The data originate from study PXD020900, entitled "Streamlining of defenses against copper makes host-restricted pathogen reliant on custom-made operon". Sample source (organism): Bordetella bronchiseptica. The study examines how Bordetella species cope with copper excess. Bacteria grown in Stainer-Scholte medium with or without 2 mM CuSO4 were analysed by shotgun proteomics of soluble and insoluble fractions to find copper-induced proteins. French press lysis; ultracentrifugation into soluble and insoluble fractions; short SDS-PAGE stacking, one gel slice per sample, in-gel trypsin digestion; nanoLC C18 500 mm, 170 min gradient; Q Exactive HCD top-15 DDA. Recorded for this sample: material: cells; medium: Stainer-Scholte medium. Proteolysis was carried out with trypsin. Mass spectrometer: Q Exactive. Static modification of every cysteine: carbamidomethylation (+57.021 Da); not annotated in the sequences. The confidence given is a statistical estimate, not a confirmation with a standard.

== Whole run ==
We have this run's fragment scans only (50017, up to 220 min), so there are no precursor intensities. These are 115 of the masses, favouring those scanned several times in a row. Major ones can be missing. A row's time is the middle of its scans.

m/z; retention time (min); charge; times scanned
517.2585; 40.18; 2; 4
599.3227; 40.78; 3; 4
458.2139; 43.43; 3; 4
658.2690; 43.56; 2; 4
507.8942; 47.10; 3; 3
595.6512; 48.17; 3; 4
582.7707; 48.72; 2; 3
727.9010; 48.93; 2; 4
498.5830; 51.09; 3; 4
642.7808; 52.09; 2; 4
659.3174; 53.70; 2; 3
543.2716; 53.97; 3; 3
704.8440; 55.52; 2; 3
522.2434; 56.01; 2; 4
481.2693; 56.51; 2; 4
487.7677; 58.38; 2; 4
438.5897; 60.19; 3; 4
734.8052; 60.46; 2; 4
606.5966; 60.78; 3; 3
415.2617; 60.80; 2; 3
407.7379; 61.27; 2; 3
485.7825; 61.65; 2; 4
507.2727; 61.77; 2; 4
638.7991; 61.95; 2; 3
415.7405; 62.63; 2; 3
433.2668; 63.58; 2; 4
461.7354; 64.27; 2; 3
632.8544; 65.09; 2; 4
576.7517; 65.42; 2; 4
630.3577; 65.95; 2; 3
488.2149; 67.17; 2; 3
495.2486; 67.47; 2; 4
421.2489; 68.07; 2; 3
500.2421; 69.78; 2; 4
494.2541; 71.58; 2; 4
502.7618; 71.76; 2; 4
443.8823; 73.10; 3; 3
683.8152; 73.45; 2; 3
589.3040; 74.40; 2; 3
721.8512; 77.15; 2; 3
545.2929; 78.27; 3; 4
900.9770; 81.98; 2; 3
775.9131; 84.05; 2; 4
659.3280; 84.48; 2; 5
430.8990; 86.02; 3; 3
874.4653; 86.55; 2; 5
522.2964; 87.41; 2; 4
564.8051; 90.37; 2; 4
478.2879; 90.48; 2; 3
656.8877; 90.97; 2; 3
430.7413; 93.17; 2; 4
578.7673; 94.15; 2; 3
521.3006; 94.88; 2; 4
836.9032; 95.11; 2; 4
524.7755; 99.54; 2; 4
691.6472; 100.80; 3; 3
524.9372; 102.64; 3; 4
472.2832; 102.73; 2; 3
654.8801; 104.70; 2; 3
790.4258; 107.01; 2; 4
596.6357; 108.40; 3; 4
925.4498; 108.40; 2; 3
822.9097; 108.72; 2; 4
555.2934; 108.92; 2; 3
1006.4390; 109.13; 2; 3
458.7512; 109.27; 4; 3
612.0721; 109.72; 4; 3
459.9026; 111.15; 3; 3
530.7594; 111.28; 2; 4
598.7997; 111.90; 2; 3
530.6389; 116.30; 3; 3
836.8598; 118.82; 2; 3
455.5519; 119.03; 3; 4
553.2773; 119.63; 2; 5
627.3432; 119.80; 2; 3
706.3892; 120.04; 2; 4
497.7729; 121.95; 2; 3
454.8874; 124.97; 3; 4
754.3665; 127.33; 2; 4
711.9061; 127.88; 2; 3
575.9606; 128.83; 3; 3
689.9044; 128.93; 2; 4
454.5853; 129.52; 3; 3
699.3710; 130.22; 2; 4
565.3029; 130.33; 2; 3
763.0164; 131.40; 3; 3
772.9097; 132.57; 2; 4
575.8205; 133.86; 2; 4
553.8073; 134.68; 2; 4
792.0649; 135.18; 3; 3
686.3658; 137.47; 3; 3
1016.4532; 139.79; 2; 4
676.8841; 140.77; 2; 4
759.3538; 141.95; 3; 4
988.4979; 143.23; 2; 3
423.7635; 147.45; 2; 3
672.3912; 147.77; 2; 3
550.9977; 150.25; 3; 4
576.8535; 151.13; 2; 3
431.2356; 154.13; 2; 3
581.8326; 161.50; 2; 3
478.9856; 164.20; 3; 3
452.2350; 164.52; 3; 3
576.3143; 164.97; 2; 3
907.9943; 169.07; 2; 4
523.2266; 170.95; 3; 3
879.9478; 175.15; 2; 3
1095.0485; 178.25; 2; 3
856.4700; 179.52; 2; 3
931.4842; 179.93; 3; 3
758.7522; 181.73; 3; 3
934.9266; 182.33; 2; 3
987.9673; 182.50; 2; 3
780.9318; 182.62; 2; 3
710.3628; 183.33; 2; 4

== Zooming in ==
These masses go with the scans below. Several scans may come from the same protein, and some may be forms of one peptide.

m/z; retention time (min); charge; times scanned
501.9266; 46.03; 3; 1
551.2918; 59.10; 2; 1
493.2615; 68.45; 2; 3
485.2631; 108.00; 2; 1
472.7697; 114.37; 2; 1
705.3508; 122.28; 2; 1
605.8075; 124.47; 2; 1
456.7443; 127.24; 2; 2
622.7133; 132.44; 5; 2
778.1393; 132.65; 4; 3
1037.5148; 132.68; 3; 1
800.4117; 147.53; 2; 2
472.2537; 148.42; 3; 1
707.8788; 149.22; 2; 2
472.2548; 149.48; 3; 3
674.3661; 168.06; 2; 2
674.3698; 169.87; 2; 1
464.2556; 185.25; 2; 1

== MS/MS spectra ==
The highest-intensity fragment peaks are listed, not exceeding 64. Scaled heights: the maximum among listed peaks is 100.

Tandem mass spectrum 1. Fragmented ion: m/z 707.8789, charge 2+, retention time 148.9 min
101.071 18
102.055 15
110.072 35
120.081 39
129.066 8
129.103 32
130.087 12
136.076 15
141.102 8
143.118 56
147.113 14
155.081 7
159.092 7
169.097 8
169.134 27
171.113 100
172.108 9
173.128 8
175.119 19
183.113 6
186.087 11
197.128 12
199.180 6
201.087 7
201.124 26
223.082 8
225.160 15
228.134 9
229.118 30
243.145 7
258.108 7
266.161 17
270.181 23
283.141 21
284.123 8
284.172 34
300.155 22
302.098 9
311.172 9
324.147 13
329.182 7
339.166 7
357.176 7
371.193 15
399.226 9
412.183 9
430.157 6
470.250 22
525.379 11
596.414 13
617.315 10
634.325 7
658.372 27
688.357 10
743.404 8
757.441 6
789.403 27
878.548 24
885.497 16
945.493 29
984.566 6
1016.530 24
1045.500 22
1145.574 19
Assigned peaks: int(AG-CO) 101.07, immonium E 102.06, immonium H 110.07, immonium F 120.08, int(AG) 129.07, y1-H2O 129.10, y1-NH3 130.09, a2 143.12, y1 147.11, immonium W 159.09, b2 171.11, int(VT-CO) 173.13, int(VT-H2O) 183.11, int(EA) 201.09, int(VT) 201.12, int(AGV) 228.13, int(VE) 229.12, int(EAG) 258.11, y2-H2O 266.16, b3 270.18, y2 284.17, int(AVE) 300.16, int(WH) 324.15, int(AGVT) 329.18, int(VEAG) 357.18, int(AVEA) 371.19, b4 399.23, y3 470.25, y4 617.32, y5 688.36, y6 789.40, y9 1016.53, y10 1145.57
Proposed peptides:
1) VAVEAGVTAFWHK	0.99
Likely also present: KLLGIAPGQPVPADQVECVK, charge 3, m/z 707.06; its peaks: b5 525.38, b6 596.41, y5 634.33, b9 878.55, y9 1045.50

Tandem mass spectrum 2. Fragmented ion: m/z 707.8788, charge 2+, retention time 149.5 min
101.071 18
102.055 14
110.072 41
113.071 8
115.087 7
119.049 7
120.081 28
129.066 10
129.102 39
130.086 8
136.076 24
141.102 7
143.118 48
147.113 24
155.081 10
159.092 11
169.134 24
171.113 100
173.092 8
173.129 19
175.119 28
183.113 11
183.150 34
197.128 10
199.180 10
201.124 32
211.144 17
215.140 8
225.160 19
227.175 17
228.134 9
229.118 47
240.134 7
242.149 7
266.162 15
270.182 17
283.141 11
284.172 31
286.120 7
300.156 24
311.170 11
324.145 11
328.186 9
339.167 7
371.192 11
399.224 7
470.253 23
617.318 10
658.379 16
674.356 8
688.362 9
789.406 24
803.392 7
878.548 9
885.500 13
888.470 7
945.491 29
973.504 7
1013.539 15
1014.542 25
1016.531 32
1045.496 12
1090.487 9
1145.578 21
Same precursor as scan 1. Recurring here: that scan's b4, y1, y2, y4, y5, y6, y9 and y10.
Assigned peaks: int(AG-CO) 101.07, immonium E 102.06, immonium H 110.07, immonium F 120.08, int(AG) 129.07, y1-H2O 129.10, y1-NH3 130.09, a2 143.12, y1 147.11, int(TA-H2O) 155.08, immonium W 159.09, b2 171.11, int(TA) 173.09, int(VT-CO) 173.13, int(VT-H2O) 183.11, int(VT) 201.12, int(AGV) 228.13, int(VE) 229.12, y2-H2O 266.16, b3 270.18, y2 284.17, int(AVE) 300.16, int(WH) 324.15, int(AVEA) 371.19, b4 399.22, y4 617.32, y5 688.36, y6 789.41, y7 888.47, y9 1016.53, y10 1145.58
Proposed peptides:
1) VAVEAGVTAFWHK	0.99

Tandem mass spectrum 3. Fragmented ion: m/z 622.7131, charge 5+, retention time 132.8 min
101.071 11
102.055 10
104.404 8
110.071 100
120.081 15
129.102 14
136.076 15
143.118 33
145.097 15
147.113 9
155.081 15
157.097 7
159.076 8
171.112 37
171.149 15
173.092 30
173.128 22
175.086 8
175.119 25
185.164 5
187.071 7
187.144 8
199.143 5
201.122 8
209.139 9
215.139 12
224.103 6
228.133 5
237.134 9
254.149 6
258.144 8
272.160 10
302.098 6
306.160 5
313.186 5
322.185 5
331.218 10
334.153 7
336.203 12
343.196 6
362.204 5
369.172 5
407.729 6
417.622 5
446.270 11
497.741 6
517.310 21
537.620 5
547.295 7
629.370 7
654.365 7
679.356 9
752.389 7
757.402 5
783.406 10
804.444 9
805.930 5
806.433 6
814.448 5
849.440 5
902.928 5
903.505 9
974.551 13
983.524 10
Assigned peaks: immonium Q 101.07, immonium E 102.06, immonium H 110.07, immonium F 120.08, a2 171.15, y1 175.12, b2 199.14, int(GLG) 228.13, int(ASL-H2O) 254.15, int(SIG) 258.14, int(ASL) 272.16, int(GED) 302.10, b3 336.20, int(AASL) 343.20, y4 446.27, y5 517.31, y10-H2O++ 547.30, y6 654.37, y14++ 752.39, y7 783.41, y17++ 902.93, y9 983.52
Proposed peptides:
1) VVHVFTHDSIGLGEDGPTHQSIEHAASLR	0.90

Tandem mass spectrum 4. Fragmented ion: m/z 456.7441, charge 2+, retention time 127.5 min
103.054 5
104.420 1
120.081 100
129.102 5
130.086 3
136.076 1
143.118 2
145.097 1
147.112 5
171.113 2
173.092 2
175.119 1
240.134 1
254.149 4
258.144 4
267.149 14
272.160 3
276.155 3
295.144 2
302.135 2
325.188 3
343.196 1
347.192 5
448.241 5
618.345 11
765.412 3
Assigned peaks: immonium F 120.08, y1-H2O 129.10, y1-NH3 130.09, int(GL-CO) 143.12, int(TA-CO) 145.10, y1 147.11, int(GL) 171.11, int(TA) 173.09, y2-H2O 258.14, a2 267.15, y5-H2O++ 272.16, y2 276.16, b2 295.14, int(TAE) 302.14, int(GLTA) 343.20, y3 347.19, y4 448.24, y6 618.35, y7 765.41
Proposed peptides:
1) FFGLTAEK	0.99

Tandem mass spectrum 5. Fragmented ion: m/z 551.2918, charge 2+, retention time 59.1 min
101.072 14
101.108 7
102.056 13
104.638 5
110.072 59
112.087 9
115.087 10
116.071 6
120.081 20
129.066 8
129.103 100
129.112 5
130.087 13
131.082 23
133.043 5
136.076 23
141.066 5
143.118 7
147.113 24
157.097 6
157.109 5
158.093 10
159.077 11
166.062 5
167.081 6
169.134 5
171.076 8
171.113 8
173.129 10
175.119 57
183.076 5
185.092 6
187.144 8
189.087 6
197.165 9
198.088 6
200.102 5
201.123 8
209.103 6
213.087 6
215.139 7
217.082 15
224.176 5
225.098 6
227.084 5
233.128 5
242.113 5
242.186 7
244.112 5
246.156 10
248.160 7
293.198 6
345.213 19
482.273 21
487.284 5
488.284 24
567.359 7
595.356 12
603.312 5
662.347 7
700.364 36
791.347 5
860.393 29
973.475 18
Assigned peaks: a1 101.11, immonium E 102.06, immonium R-NH3 112.09, immonium R 129.11, immonium C(cam) 133.04, y1-H2O 157.11, y1-NH3 158.09, y1 175.12, b2-H2O 224.18, b2 242.19, y4 488.28, y5 603.31, y6 700.36, y7 860.39, y8 973.48
Proposed peptides:
1) KLCPDLAER	0.99

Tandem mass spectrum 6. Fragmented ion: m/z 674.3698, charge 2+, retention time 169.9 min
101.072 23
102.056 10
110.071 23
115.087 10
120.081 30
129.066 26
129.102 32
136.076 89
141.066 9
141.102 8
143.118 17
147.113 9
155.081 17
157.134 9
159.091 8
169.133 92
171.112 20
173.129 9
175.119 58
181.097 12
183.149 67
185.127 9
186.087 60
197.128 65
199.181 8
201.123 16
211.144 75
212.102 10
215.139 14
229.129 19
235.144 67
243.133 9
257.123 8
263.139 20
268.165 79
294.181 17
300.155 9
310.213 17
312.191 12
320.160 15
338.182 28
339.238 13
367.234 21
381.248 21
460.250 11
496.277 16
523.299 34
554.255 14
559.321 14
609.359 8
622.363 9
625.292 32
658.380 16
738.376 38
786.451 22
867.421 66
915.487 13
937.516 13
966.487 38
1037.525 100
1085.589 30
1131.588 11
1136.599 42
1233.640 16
Assigned peaks: immonium E 102.06, immonium Y 136.08, y1 175.12, a2 235.14, b2 263.14, int(GLE) 300.16, b3 320.16, y4 460.25, y5 559.32, y8 786.45, y9 915.49, y11 1085.59
Proposed peptides:
1) YVGLEGAVVGIDR	0.95
Likely also present: IPVAVEIASEYR, charge 2, m/z 673.87; its peaks: b2 211.14, b3 310.21, y2 338.18, b4 381.25, y4 554.26, b6 609.36, y5 625.29, y6 738.38, y7 867.42, y8 966.49, y9 1037.53, y10 1136.60, y11 1233.64

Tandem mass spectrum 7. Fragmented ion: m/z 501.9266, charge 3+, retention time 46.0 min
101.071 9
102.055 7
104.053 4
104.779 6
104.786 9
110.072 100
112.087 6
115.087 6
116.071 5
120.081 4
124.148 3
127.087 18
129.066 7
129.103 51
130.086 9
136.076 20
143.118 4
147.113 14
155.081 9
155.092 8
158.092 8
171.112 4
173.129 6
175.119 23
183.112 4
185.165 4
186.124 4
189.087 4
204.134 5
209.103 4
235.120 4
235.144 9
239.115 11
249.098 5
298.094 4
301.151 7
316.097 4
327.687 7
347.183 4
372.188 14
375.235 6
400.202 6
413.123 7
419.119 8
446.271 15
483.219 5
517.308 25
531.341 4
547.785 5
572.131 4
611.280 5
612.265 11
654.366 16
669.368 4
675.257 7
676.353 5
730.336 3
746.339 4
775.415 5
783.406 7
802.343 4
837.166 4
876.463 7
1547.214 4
Compared with scan 3, this peptide measures about 1605.77 Da lighter. Recurring here: scan 3's y1, y4, y5, y6 and y7.
Assigned peaks: immonium Q 101.07, immonium E 102.06, immonium H 110.07, immonium R-NH3 112.09, a2 127.09, b2 155.08, y1-NH3 158.09, y1 175.12, y6++ 327.69, y3 375.24, y4 446.27, y5 517.31, y10-NH3++ 547.79, y6 654.37, y7 783.41
Proposed peptides:
1) GPTHQSIEHAASLR	0.99

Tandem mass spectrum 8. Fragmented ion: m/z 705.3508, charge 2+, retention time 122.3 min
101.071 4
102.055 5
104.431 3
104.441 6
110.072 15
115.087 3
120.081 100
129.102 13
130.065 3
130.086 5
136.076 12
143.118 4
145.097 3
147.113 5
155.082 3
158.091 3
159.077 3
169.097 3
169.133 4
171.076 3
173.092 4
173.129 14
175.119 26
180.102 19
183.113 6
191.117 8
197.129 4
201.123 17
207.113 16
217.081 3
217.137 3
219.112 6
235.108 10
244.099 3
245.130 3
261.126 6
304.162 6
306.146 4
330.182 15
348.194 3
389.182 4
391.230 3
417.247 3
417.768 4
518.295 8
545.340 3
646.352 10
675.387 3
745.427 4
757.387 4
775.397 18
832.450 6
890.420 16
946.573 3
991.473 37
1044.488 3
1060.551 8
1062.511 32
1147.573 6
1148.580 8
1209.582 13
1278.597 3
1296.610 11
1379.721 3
Assigned peaks: immonium Q 101.07, immonium E 102.06, immonium F 120.08, int(AT-CO) 145.10, int(AT-H2O) 155.08, y1-NH3 158.09, int(AT) 173.09, a2 173.13, y1 175.12, b2-H2O 183.11, int(FA-CO) 191.12, b2 201.12, int(SF-CO) 207.11, int(TD) 217.08, int(FA) 219.11, int(SF) 235.11, y2 304.16, int(SFA) 306.15, b3-H2O 330.18, b3 348.19, y3 417.25, y4 518.30, y5 646.35, y6-H2O 757.39, y6 775.40, y7 890.42, y8 991.47, y9-H2O 1044.49, y9 1062.51, y10 1209.58, y11-H2O 1278.60, y11 1296.61
Proposed peptides:
1) ISFATDEQTIER	0.99
Likely also present: LM[Oxidation]SPMSAEATVVR, charge 2, m/z 704.35; its peaks: b2 261.13, y5 545.34, y7 745.43, y8 832.45, y10 1060.55, y11 1147.57

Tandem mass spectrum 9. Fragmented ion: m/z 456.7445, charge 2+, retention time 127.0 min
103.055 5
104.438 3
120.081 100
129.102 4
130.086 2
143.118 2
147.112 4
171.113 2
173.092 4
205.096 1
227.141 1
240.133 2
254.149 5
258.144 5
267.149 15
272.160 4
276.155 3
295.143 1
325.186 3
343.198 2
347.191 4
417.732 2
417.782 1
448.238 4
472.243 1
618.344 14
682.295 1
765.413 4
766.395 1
Same precursor as scan 4. The peaks in common include scan 4's b2, y1, y2, y3, y4, y6 and y7.
Assigned peaks: immonium F 120.08, y1-H2O 129.10, y1-NH3 130.09, int(GL-CO) 143.12, y1 147.11, int(GL) 171.11, int(TA) 173.09, int(FG) 205.10, y2-H2O 258.14, a2 267.15, y5-H2O++ 272.16, y2 276.16, b2 295.14, int(GLTA) 343.20, y3 347.19, y4 448.24, y6 618.34, y7 765.41
Proposed peptides:
1) FFGLTAEK	0.99

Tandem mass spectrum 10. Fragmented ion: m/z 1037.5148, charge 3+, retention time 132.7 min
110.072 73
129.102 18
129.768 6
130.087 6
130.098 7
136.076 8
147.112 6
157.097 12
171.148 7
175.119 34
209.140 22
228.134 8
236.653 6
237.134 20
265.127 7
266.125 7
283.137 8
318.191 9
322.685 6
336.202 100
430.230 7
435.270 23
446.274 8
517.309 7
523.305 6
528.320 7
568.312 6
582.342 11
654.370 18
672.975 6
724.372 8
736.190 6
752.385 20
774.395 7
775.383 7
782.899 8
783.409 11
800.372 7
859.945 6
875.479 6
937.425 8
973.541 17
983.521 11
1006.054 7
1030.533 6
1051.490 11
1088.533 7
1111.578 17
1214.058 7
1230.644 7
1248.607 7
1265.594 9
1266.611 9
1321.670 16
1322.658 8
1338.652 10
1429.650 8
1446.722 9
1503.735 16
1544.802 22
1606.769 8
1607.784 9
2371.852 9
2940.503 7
Assigned peaks: none
Proposed peptides: not identified

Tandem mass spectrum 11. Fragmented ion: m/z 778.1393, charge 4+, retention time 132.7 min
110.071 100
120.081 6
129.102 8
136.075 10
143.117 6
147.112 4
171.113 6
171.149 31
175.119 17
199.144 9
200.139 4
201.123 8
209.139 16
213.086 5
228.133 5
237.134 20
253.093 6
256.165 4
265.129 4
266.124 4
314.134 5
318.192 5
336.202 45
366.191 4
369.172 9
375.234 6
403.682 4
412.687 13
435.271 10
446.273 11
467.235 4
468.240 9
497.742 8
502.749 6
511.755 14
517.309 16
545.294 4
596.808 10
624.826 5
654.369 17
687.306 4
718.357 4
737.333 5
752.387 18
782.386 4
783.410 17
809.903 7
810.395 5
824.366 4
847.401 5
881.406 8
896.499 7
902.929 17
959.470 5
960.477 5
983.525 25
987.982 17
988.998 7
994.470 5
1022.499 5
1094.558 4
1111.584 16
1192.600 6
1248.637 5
The same neutral mass as scan 3, at another charge and at about the same time. Recurring here: that scan's y1, y4, y5, y6, y7, y9, y14++ and y17++.
Assigned peaks: immonium H 110.07, immonium F 120.08, int(IG-CO) 143.12, int(IG) 171.11, a2 171.15, y1 175.12, b2 199.14, int(SI) 201.12, int(VH-CO) 209.14, int(GLG) 228.13, int(VH) 237.13, int(HD) 253.09, int(HQ) 266.12, b3-H2O 318.19, b3 336.20, y3 375.23, b4 435.27, y4 446.27, b8++ 468.24, b9-H2O++ 502.75, b9++ 511.76, y5 517.31, b11++ 596.81, y11++ 624.83, y6 654.37, y14++ 752.39, y7 783.41, y15++ 809.90, y8 896.50, y17++ 902.93, y18++ 959.47, y9 983.53, y19++ 987.98, b9 1022.50, y10-NH3 1094.56, y10 1111.58, b11 1192.60, y11 1248.64
Proposed peptides:
1) VVHVFTHDSIGLGEDGPTHQSIEHAASLR	0.99

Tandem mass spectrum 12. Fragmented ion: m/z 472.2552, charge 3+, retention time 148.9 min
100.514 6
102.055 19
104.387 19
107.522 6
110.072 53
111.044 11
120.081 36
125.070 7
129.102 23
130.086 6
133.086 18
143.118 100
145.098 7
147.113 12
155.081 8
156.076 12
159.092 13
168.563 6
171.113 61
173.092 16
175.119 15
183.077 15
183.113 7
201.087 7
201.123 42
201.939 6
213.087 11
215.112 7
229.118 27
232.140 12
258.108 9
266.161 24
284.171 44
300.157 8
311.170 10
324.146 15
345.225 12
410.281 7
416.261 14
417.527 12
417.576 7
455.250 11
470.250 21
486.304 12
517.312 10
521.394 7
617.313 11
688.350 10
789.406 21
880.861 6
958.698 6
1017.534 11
Same neutral mass as scan 1, at another charge and at about the same time. Shared peaks include that scan's b2, y1, y2, y3, y4, y5 and y6.
Assigned peaks: immonium E 102.06, immonium H 110.07, immonium F 120.08, y1-H2O 129.10, y1-NH3 130.09, a2 143.12, int(TA-CO) 145.10, y1 147.11, int(TA-H2O) 155.08, immonium W 159.09, b2 171.11, int(TA) 173.09, int(EA-H2O) 183.08, int(VT-H2O) 183.11, int(EA) 201.09, int(VT) 201.12, int(VE) 229.12, int(EAG) 258.11, y2-H2O 266.16, y2 284.17, int(AVE) 300.16, int(WH) 324.15, y3 470.25, y4 617.31, y5 688.35, y6 789.41
Proposed peptides:
1) VAVEAGVTAFWHK	0.99

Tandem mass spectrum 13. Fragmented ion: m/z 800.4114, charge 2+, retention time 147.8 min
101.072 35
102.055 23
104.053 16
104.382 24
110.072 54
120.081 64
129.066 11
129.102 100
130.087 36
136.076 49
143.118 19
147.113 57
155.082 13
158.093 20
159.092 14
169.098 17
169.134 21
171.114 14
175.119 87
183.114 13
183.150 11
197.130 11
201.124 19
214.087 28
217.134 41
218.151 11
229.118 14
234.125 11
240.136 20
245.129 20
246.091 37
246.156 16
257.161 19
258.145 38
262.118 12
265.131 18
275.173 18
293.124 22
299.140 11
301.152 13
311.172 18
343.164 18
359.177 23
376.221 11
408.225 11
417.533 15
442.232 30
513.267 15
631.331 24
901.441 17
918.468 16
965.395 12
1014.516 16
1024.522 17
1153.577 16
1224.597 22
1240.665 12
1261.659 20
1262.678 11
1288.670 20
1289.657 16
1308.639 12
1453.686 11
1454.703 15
Assigned peaks: immonium Q 101.07, immonium E 102.06, immonium F 120.08, y1-H2O 129.10, y1-NH3 130.09, y1 147.11, y2-H2O 257.16, y2-NH3 258.15, y2 275.17, int(ATQ) 301.15, a3 311.17, y3 376.22, y11++ 631.33, y8-NH3 901.44, y8 918.47, b9 1024.52, b10 1153.58, b11 1224.60, y11 1261.66, b12-NH3 1308.64, b13 1453.69
Proposed peptides:
1) [Gln->pyro-Glu]-QNLPFVARDEATQK	0.99

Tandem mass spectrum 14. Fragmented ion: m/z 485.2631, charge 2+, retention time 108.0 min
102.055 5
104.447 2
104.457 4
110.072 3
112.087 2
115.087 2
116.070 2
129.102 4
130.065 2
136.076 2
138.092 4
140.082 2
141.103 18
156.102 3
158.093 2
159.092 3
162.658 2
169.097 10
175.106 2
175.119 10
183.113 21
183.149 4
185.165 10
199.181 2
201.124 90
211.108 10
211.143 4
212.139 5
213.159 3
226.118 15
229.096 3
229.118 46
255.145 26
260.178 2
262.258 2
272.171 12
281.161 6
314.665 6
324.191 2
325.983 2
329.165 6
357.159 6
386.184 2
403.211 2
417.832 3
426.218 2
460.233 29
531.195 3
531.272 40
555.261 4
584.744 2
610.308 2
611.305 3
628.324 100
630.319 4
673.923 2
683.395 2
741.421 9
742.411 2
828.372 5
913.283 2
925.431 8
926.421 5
Assigned peaks: a1 102.06, immonium R-NH3 112.09, int(PA-CO) 141.10, y1-NH3 158.09, int(PA) 169.10, y1 175.12, int(LP-CO) 183.15, a2 201.12, b2-H2O 211.11, int(LP) 211.14, int(PAG) 226.12, b2 229.12, y2-NH3 255.15, y2 272.17, y6++ 314.67, b3-H2O 324.19, int(PAGM) 357.16, y3-NH3 386.18, y3 403.21, y4 460.23, y5 531.27, y6 628.32
Proposed peptides:
1) EVLPAGMPR	0.99
Likely also present: VLISDPSWENHR, charge 3, m/z 484.91; its peaks: b2 213.16, y3 426.22, y4 555.26, y6 828.37, y7 925.43

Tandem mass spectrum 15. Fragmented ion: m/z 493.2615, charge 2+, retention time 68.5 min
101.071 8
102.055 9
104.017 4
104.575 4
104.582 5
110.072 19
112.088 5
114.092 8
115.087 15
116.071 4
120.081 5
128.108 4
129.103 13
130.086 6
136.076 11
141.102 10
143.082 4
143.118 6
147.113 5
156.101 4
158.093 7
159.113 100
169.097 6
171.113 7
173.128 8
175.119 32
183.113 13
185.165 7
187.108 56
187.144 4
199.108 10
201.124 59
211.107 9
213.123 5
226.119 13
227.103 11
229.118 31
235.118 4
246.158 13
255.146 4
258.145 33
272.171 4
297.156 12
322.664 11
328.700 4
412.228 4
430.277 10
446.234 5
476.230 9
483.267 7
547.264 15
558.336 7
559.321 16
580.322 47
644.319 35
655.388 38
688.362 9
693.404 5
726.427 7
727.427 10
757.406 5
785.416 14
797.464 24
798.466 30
Relative to scan 14, this peptide measures about 16.00 Da heavier. Shared peaks include scan 14's b2, y1 and y2. Moved by the same mass, divided by the ion's charge: that scan's y4 to 476.23, y5 to 547.26, y6 to 644.32, y6++ to 322.66.
Assigned peaks: a1 102.06, immonium R-NH3 112.09, y1-NH3 158.09, y1 175.12, a2 201.12, b2-H2O 211.11, int(PAG) 226.12, b2 229.12, y2-NH3 255.15, y2 272.17, y6++ 322.66, y4-CH4SO 412.23, y4 476.23, y5-CH4SO 483.27, y5 547.26, y6-CH4SO 580.32, y6 644.32, y7-CH4SO 693.40, y7 757.41
Proposed peptides:
1) EVLPAGM[Oxidation]PR	0.99
Likely also present: SVAAPQAIAR, charge 2, m/z 492.29; its peaks: b2 187.11, y2 246.16, b3 258.15, y4 430.28, y5 558.34, y6 655.39, y7 726.43, y8 797.46

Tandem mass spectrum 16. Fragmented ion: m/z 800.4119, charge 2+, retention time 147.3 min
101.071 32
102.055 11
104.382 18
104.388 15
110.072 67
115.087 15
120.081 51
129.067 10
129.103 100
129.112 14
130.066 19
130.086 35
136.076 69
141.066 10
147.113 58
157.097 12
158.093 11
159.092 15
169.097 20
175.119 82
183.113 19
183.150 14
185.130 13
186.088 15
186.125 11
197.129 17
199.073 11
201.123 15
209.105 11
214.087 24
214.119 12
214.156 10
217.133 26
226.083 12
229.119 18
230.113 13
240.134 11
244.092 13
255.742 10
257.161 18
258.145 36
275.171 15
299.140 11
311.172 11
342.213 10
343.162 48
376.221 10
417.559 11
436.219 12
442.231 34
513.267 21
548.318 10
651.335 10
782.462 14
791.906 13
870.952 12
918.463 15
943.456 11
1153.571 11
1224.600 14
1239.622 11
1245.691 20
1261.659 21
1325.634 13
Same precursor as scan 13. The peaks in common include scan 13's b10, b11, y1, y2, y3, y8 and y11.
Assigned peaks: immonium Q 101.07, immonium E 102.06, immonium F 120.08, y1-H2O 129.10, y1-NH3 130.09, y1 147.11, b2 226.08, y2-H2O 257.16, y2-NH3 258.15, y2 275.17, a3 311.17, y3 376.22, b4 436.22, parent-NH3++ 791.91, y8 918.46, b10 1153.57, b11 1224.60, y11 1261.66, b12 1325.63
Proposed peptides:
1) [Gln->pyro-Glu]-QNLPFVARDEATQK	0.99

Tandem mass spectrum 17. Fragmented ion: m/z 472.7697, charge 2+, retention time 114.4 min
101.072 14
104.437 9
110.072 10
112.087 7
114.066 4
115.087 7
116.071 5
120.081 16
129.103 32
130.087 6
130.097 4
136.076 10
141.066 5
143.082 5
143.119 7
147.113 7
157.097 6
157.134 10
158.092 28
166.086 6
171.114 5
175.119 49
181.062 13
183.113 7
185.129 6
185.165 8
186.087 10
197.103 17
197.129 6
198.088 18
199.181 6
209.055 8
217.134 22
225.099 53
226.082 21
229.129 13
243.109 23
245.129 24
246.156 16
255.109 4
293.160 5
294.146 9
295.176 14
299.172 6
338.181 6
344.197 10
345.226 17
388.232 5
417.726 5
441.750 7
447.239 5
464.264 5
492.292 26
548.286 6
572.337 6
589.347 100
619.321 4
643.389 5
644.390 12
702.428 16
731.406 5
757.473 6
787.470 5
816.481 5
Assigned peaks: a1 101.07, immonium R-NH3 112.09, immonium F 120.08, int(VA-CO) 143.12, y1-NH3 158.09, int(VA) 171.11, y1 175.12, int(PF-CO) 217.13, b2-H2O 225.10, b2-NH3 226.08, y2-NH3 229.13, b2 243.11, int(PF) 245.13, y2 246.16, y5++ 295.18, b3-H2O 338.18, int(PFV) 344.20, y3 345.23, y4 492.29, y5 589.35, y6 702.43, y7 816.48
Proposed peptides:
1) QNLPFVAR	0.99

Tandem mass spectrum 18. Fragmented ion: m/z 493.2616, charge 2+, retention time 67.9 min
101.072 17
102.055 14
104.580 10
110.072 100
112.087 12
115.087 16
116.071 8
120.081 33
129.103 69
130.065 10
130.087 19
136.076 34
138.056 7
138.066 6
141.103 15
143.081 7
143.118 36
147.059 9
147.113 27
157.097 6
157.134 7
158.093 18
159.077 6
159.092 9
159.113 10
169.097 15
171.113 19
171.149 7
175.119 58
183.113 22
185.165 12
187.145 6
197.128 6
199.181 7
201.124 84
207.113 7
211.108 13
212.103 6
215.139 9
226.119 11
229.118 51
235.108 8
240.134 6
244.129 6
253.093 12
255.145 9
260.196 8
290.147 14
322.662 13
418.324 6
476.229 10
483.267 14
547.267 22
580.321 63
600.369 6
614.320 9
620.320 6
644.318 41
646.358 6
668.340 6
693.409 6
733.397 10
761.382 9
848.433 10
Same precursor as scan 15. The peaks in common include scan 15's b2, y1, y4, y5, y6 and y6++.
Assigned peaks: a1 102.06, immonium R-NH3 112.09, y1-NH3 158.09, y1 175.12, a2 201.12, b2-H2O 211.11, int(PAG) 226.12, b2 229.12, y2-NH3 255.15, y6++ 322.66, y4 476.23, y5-CH4SO 483.27, y5 547.27, y6-CH4SO 580.32, y6 644.32, y7-CH4SO 693.41
Proposed peptides:
1) EVLPAGM[Oxidation]PR	0.99

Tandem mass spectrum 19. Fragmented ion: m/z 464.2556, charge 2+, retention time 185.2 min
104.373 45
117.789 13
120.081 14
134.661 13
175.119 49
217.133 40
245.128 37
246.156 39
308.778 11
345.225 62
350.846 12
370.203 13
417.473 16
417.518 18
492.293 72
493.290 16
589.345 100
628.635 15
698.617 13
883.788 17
Compared with scan 17, the neutral mass is about 17.03 Da lighter. Recurring here: that scan's y1, y2, y3, y4 and y5.
Assigned peaks: immonium F 120.08, y1 175.12, int(PF-CO) 217.13, int(PF) 245.13, y2 246.16, y3 345.23, y4 492.29, y5 589.35
Proposed peptides:
1) [Gln->pyro-Glu]-QNLPFVAR	0.99

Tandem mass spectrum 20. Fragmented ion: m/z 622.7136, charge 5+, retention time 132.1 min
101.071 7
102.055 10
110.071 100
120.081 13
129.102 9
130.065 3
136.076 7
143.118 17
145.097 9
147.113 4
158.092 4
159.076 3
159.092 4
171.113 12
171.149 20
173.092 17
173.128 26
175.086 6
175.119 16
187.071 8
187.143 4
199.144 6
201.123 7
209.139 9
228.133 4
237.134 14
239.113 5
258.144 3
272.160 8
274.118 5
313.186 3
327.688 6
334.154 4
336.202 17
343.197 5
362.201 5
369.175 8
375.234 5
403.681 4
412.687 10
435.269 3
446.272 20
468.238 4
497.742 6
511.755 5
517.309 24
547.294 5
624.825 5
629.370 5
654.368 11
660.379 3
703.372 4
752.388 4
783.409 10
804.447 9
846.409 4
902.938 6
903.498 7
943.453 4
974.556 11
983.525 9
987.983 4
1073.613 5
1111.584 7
Same precursor as scan 3. Shared peaks include that scan's y1, y4, y5, y6, y7, y9, y14++ and y17++.
Assigned peaks: immonium Q 101.07, immonium E 102.06, immonium H 110.07, immonium F 120.08, int(IG-CO) 143.12, y1-NH3 158.09, int(AS) 159.08, int(IG) 171.11, a2 171.15, int(SI-CO) 173.13, y1 175.12, int(GE) 187.07, b2 199.14, int(SI) 201.12, int(VH-CO) 209.14, int(GLG) 228.13, int(VH) 237.13, int(TH) 239.11, int(SIG) 258.14, int(ASL) 272.16, y6++ 327.69, b3 336.20, int(AASL) 343.20, y3 375.23, b4 435.27, y4 446.27, b8++ 468.24, b9++ 511.76, y5 517.31, y10-H2O++ 547.29, y11++ 624.83, y6 654.37, y14++ 752.39, y7 783.41, y17++ 902.94, y9 983.53, y19++ 987.98, y10 1111.58
Proposed peptides:
1) VVHVFTHDSIGLGEDGPTHQSIEHAASLR	0.99

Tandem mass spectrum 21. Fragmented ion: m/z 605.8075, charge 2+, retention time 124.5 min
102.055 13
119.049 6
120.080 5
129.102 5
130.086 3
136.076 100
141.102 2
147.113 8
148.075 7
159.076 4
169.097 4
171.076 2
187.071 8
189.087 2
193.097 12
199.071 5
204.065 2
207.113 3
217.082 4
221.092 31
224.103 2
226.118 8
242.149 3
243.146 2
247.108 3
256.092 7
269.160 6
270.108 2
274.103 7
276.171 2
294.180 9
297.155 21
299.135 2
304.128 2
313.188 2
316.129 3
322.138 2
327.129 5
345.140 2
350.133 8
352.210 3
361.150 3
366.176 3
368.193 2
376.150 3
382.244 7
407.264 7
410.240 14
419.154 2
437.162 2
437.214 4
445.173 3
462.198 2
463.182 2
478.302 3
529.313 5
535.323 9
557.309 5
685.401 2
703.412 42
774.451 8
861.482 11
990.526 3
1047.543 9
Assigned peaks: immonium E 102.06, immonium F 120.08, y1-H2O 129.10, y1-NH3 130.09, immonium Y 136.08, int(AP-CO) 141.10, y1 147.11, int(SA) 159.08, int(AP) 169.10, int(GE) 187.07, int(ES-CO) 189.09, a2 193.10, int(ES-H2O) 199.07, int(ES) 217.08, b2 221.09, int(PAG) 226.12, int(GAL) 242.15, int(GES-H2O) 256.09, int(GES) 274.10, y2-H2O 276.17, y2 294.18, int(APAG) 297.16, int(AGAL) 313.19, a3 322.14, int(GESA) 345.14, b3 350.13, y7++ 352.21, y3 407.26, int(PAGAL) 410.24, b4-H2O 419.15, b4 437.16, y4 478.30, y5 535.32, int(PAGALF) 557.31, y7 703.41, y8 774.45, y9 861.48, y10 990.53, y11 1047.54
Proposed peptides:
1) YGESAPAGALFK	0.99

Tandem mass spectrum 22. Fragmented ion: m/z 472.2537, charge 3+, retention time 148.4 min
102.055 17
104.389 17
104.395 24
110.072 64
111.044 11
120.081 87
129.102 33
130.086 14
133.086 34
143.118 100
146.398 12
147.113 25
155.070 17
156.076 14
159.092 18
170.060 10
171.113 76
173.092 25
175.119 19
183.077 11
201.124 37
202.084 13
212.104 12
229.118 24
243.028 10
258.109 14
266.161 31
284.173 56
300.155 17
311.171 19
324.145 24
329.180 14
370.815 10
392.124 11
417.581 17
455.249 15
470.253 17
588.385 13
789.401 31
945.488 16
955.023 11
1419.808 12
Same neutral mass as scan 2, at another charge. Recurring here: that scan's b2, y1, y2 and y6.
Assigned peaks: immonium E 102.06, immonium H 110.07, immonium F 120.08, y1-H2O 129.10, y1-NH3 130.09, a2 143.12, y1 147.11, immonium W 159.09, b2 171.11, int(TA) 173.09, int(VT) 201.12, int(VE) 229.12, int(EAG) 258.11, y2-H2O 266.16, y2 284.17, int(AVE) 300.16, int(WH) 324.15, int(AGVT) 329.18, b5 470.25, y6 789.40, b10 945.49
Proposed peptides:
1) VAVEAGVTAFWHK	0.99

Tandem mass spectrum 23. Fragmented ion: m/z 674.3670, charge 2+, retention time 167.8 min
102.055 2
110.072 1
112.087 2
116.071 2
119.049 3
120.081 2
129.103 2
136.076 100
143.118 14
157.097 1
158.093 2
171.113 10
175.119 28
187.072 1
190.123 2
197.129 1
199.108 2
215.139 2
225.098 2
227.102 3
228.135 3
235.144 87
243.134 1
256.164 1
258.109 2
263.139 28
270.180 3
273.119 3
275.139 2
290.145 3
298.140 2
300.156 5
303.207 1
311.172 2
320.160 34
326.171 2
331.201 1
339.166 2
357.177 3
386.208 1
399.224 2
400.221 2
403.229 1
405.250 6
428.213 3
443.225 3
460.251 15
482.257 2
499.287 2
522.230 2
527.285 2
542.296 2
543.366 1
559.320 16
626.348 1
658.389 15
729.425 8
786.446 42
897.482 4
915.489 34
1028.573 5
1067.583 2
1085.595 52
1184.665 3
The same precursor as scan 6, but 2 min earlier. Recurring here: scan 6's b2, b3, y1, y4, y5, y8, y9 and y11.
Assigned peaks: immonium E 102.06, immonium R-NH3 112.09, int(VG-CO) 129.10, immonium Y 136.08, int(GL-CO) 143.12, int(VG) 157.10, y1-NH3 158.09, int(GL) 171.11, y1 175.12, int(EG) 187.07, int(LE-CO) 215.14, int(GAV) 228.14, a2 235.14, int(LE) 243.13, int(VVG) 256.16, int(EGA) 258.11, b2 263.14, int(VGL) 270.18, y2-NH3 273.12, y2 290.15, int(GLE) 300.16, b3 320.16, int(GLEG) 357.18, int(VGLE) 399.22, y3 403.23, y4-NH3 443.23, y4 460.25, y5-NH3 542.30, y5 559.32, y6 658.39, y7 729.43, y8 786.45, y9-H2O 897.48, y9 915.49, y10 1028.57, y11-H2O 1067.58, y11 1085.60, y12 1184.67
Proposed peptides:
1) YVGLEGAVVGIDR	0.99

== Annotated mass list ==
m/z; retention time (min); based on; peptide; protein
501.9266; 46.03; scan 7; GPTHQSIEHAASLR; tktA
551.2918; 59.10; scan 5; KLCPDLAER; Aminotransferase (A0ABR4R743)
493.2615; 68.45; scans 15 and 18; EVLPAGM[Oxidation]PR; tktA
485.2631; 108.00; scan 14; EVLPAGMPR; tktA
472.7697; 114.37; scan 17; QNLPFVAR; tktA
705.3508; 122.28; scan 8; ISFATDEQTIER; Aminotransferase (A0ABR4R743)
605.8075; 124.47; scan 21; YGESAPAGALFK; tktA
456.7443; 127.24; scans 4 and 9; FFGLTAEK; tktA
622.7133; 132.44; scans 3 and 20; VVHVFTHDSIGLGEDGPTHQSIEHAASLR; tktA
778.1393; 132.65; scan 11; VVHVFTHDSIGLGEDGPTHQSIEHAASLR; tktA
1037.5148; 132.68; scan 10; no label; -
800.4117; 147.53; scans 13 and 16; [Gln->pyro-Glu]-QNLPFVARDEATQK; tktA
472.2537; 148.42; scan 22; VAVEAGVTAFWHK; tktA
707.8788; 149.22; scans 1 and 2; VAVEAGVTAFWHK; tktA
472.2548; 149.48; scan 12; VAVEAGVTAFWHK; tktA
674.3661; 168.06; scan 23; YVGLEGAVVGIDR; tktA
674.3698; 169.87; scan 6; YVGLEGAVVGIDR; tktA
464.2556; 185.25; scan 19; [Gln->pyro-Glu]-QNLPFVAR; tktA

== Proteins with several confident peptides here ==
- Scans 1, 2, 3, 4, 6, 7, 9, 11, 12, 13, 14, 15, 16, 17, 18, 19, 20, 21, 22 and 23: 9 peptides of Transketolase (tktA, A0A0H3LSS7). These scans cover residues 463-491, 538-551 and 615-669 of its 678 residues.
- Scans 5 and 8: 2 peptides of Aminotransferase (L490_0437, A0ABR4R743). These scans cover residues 234-242 and 388-399 of its 411 residues.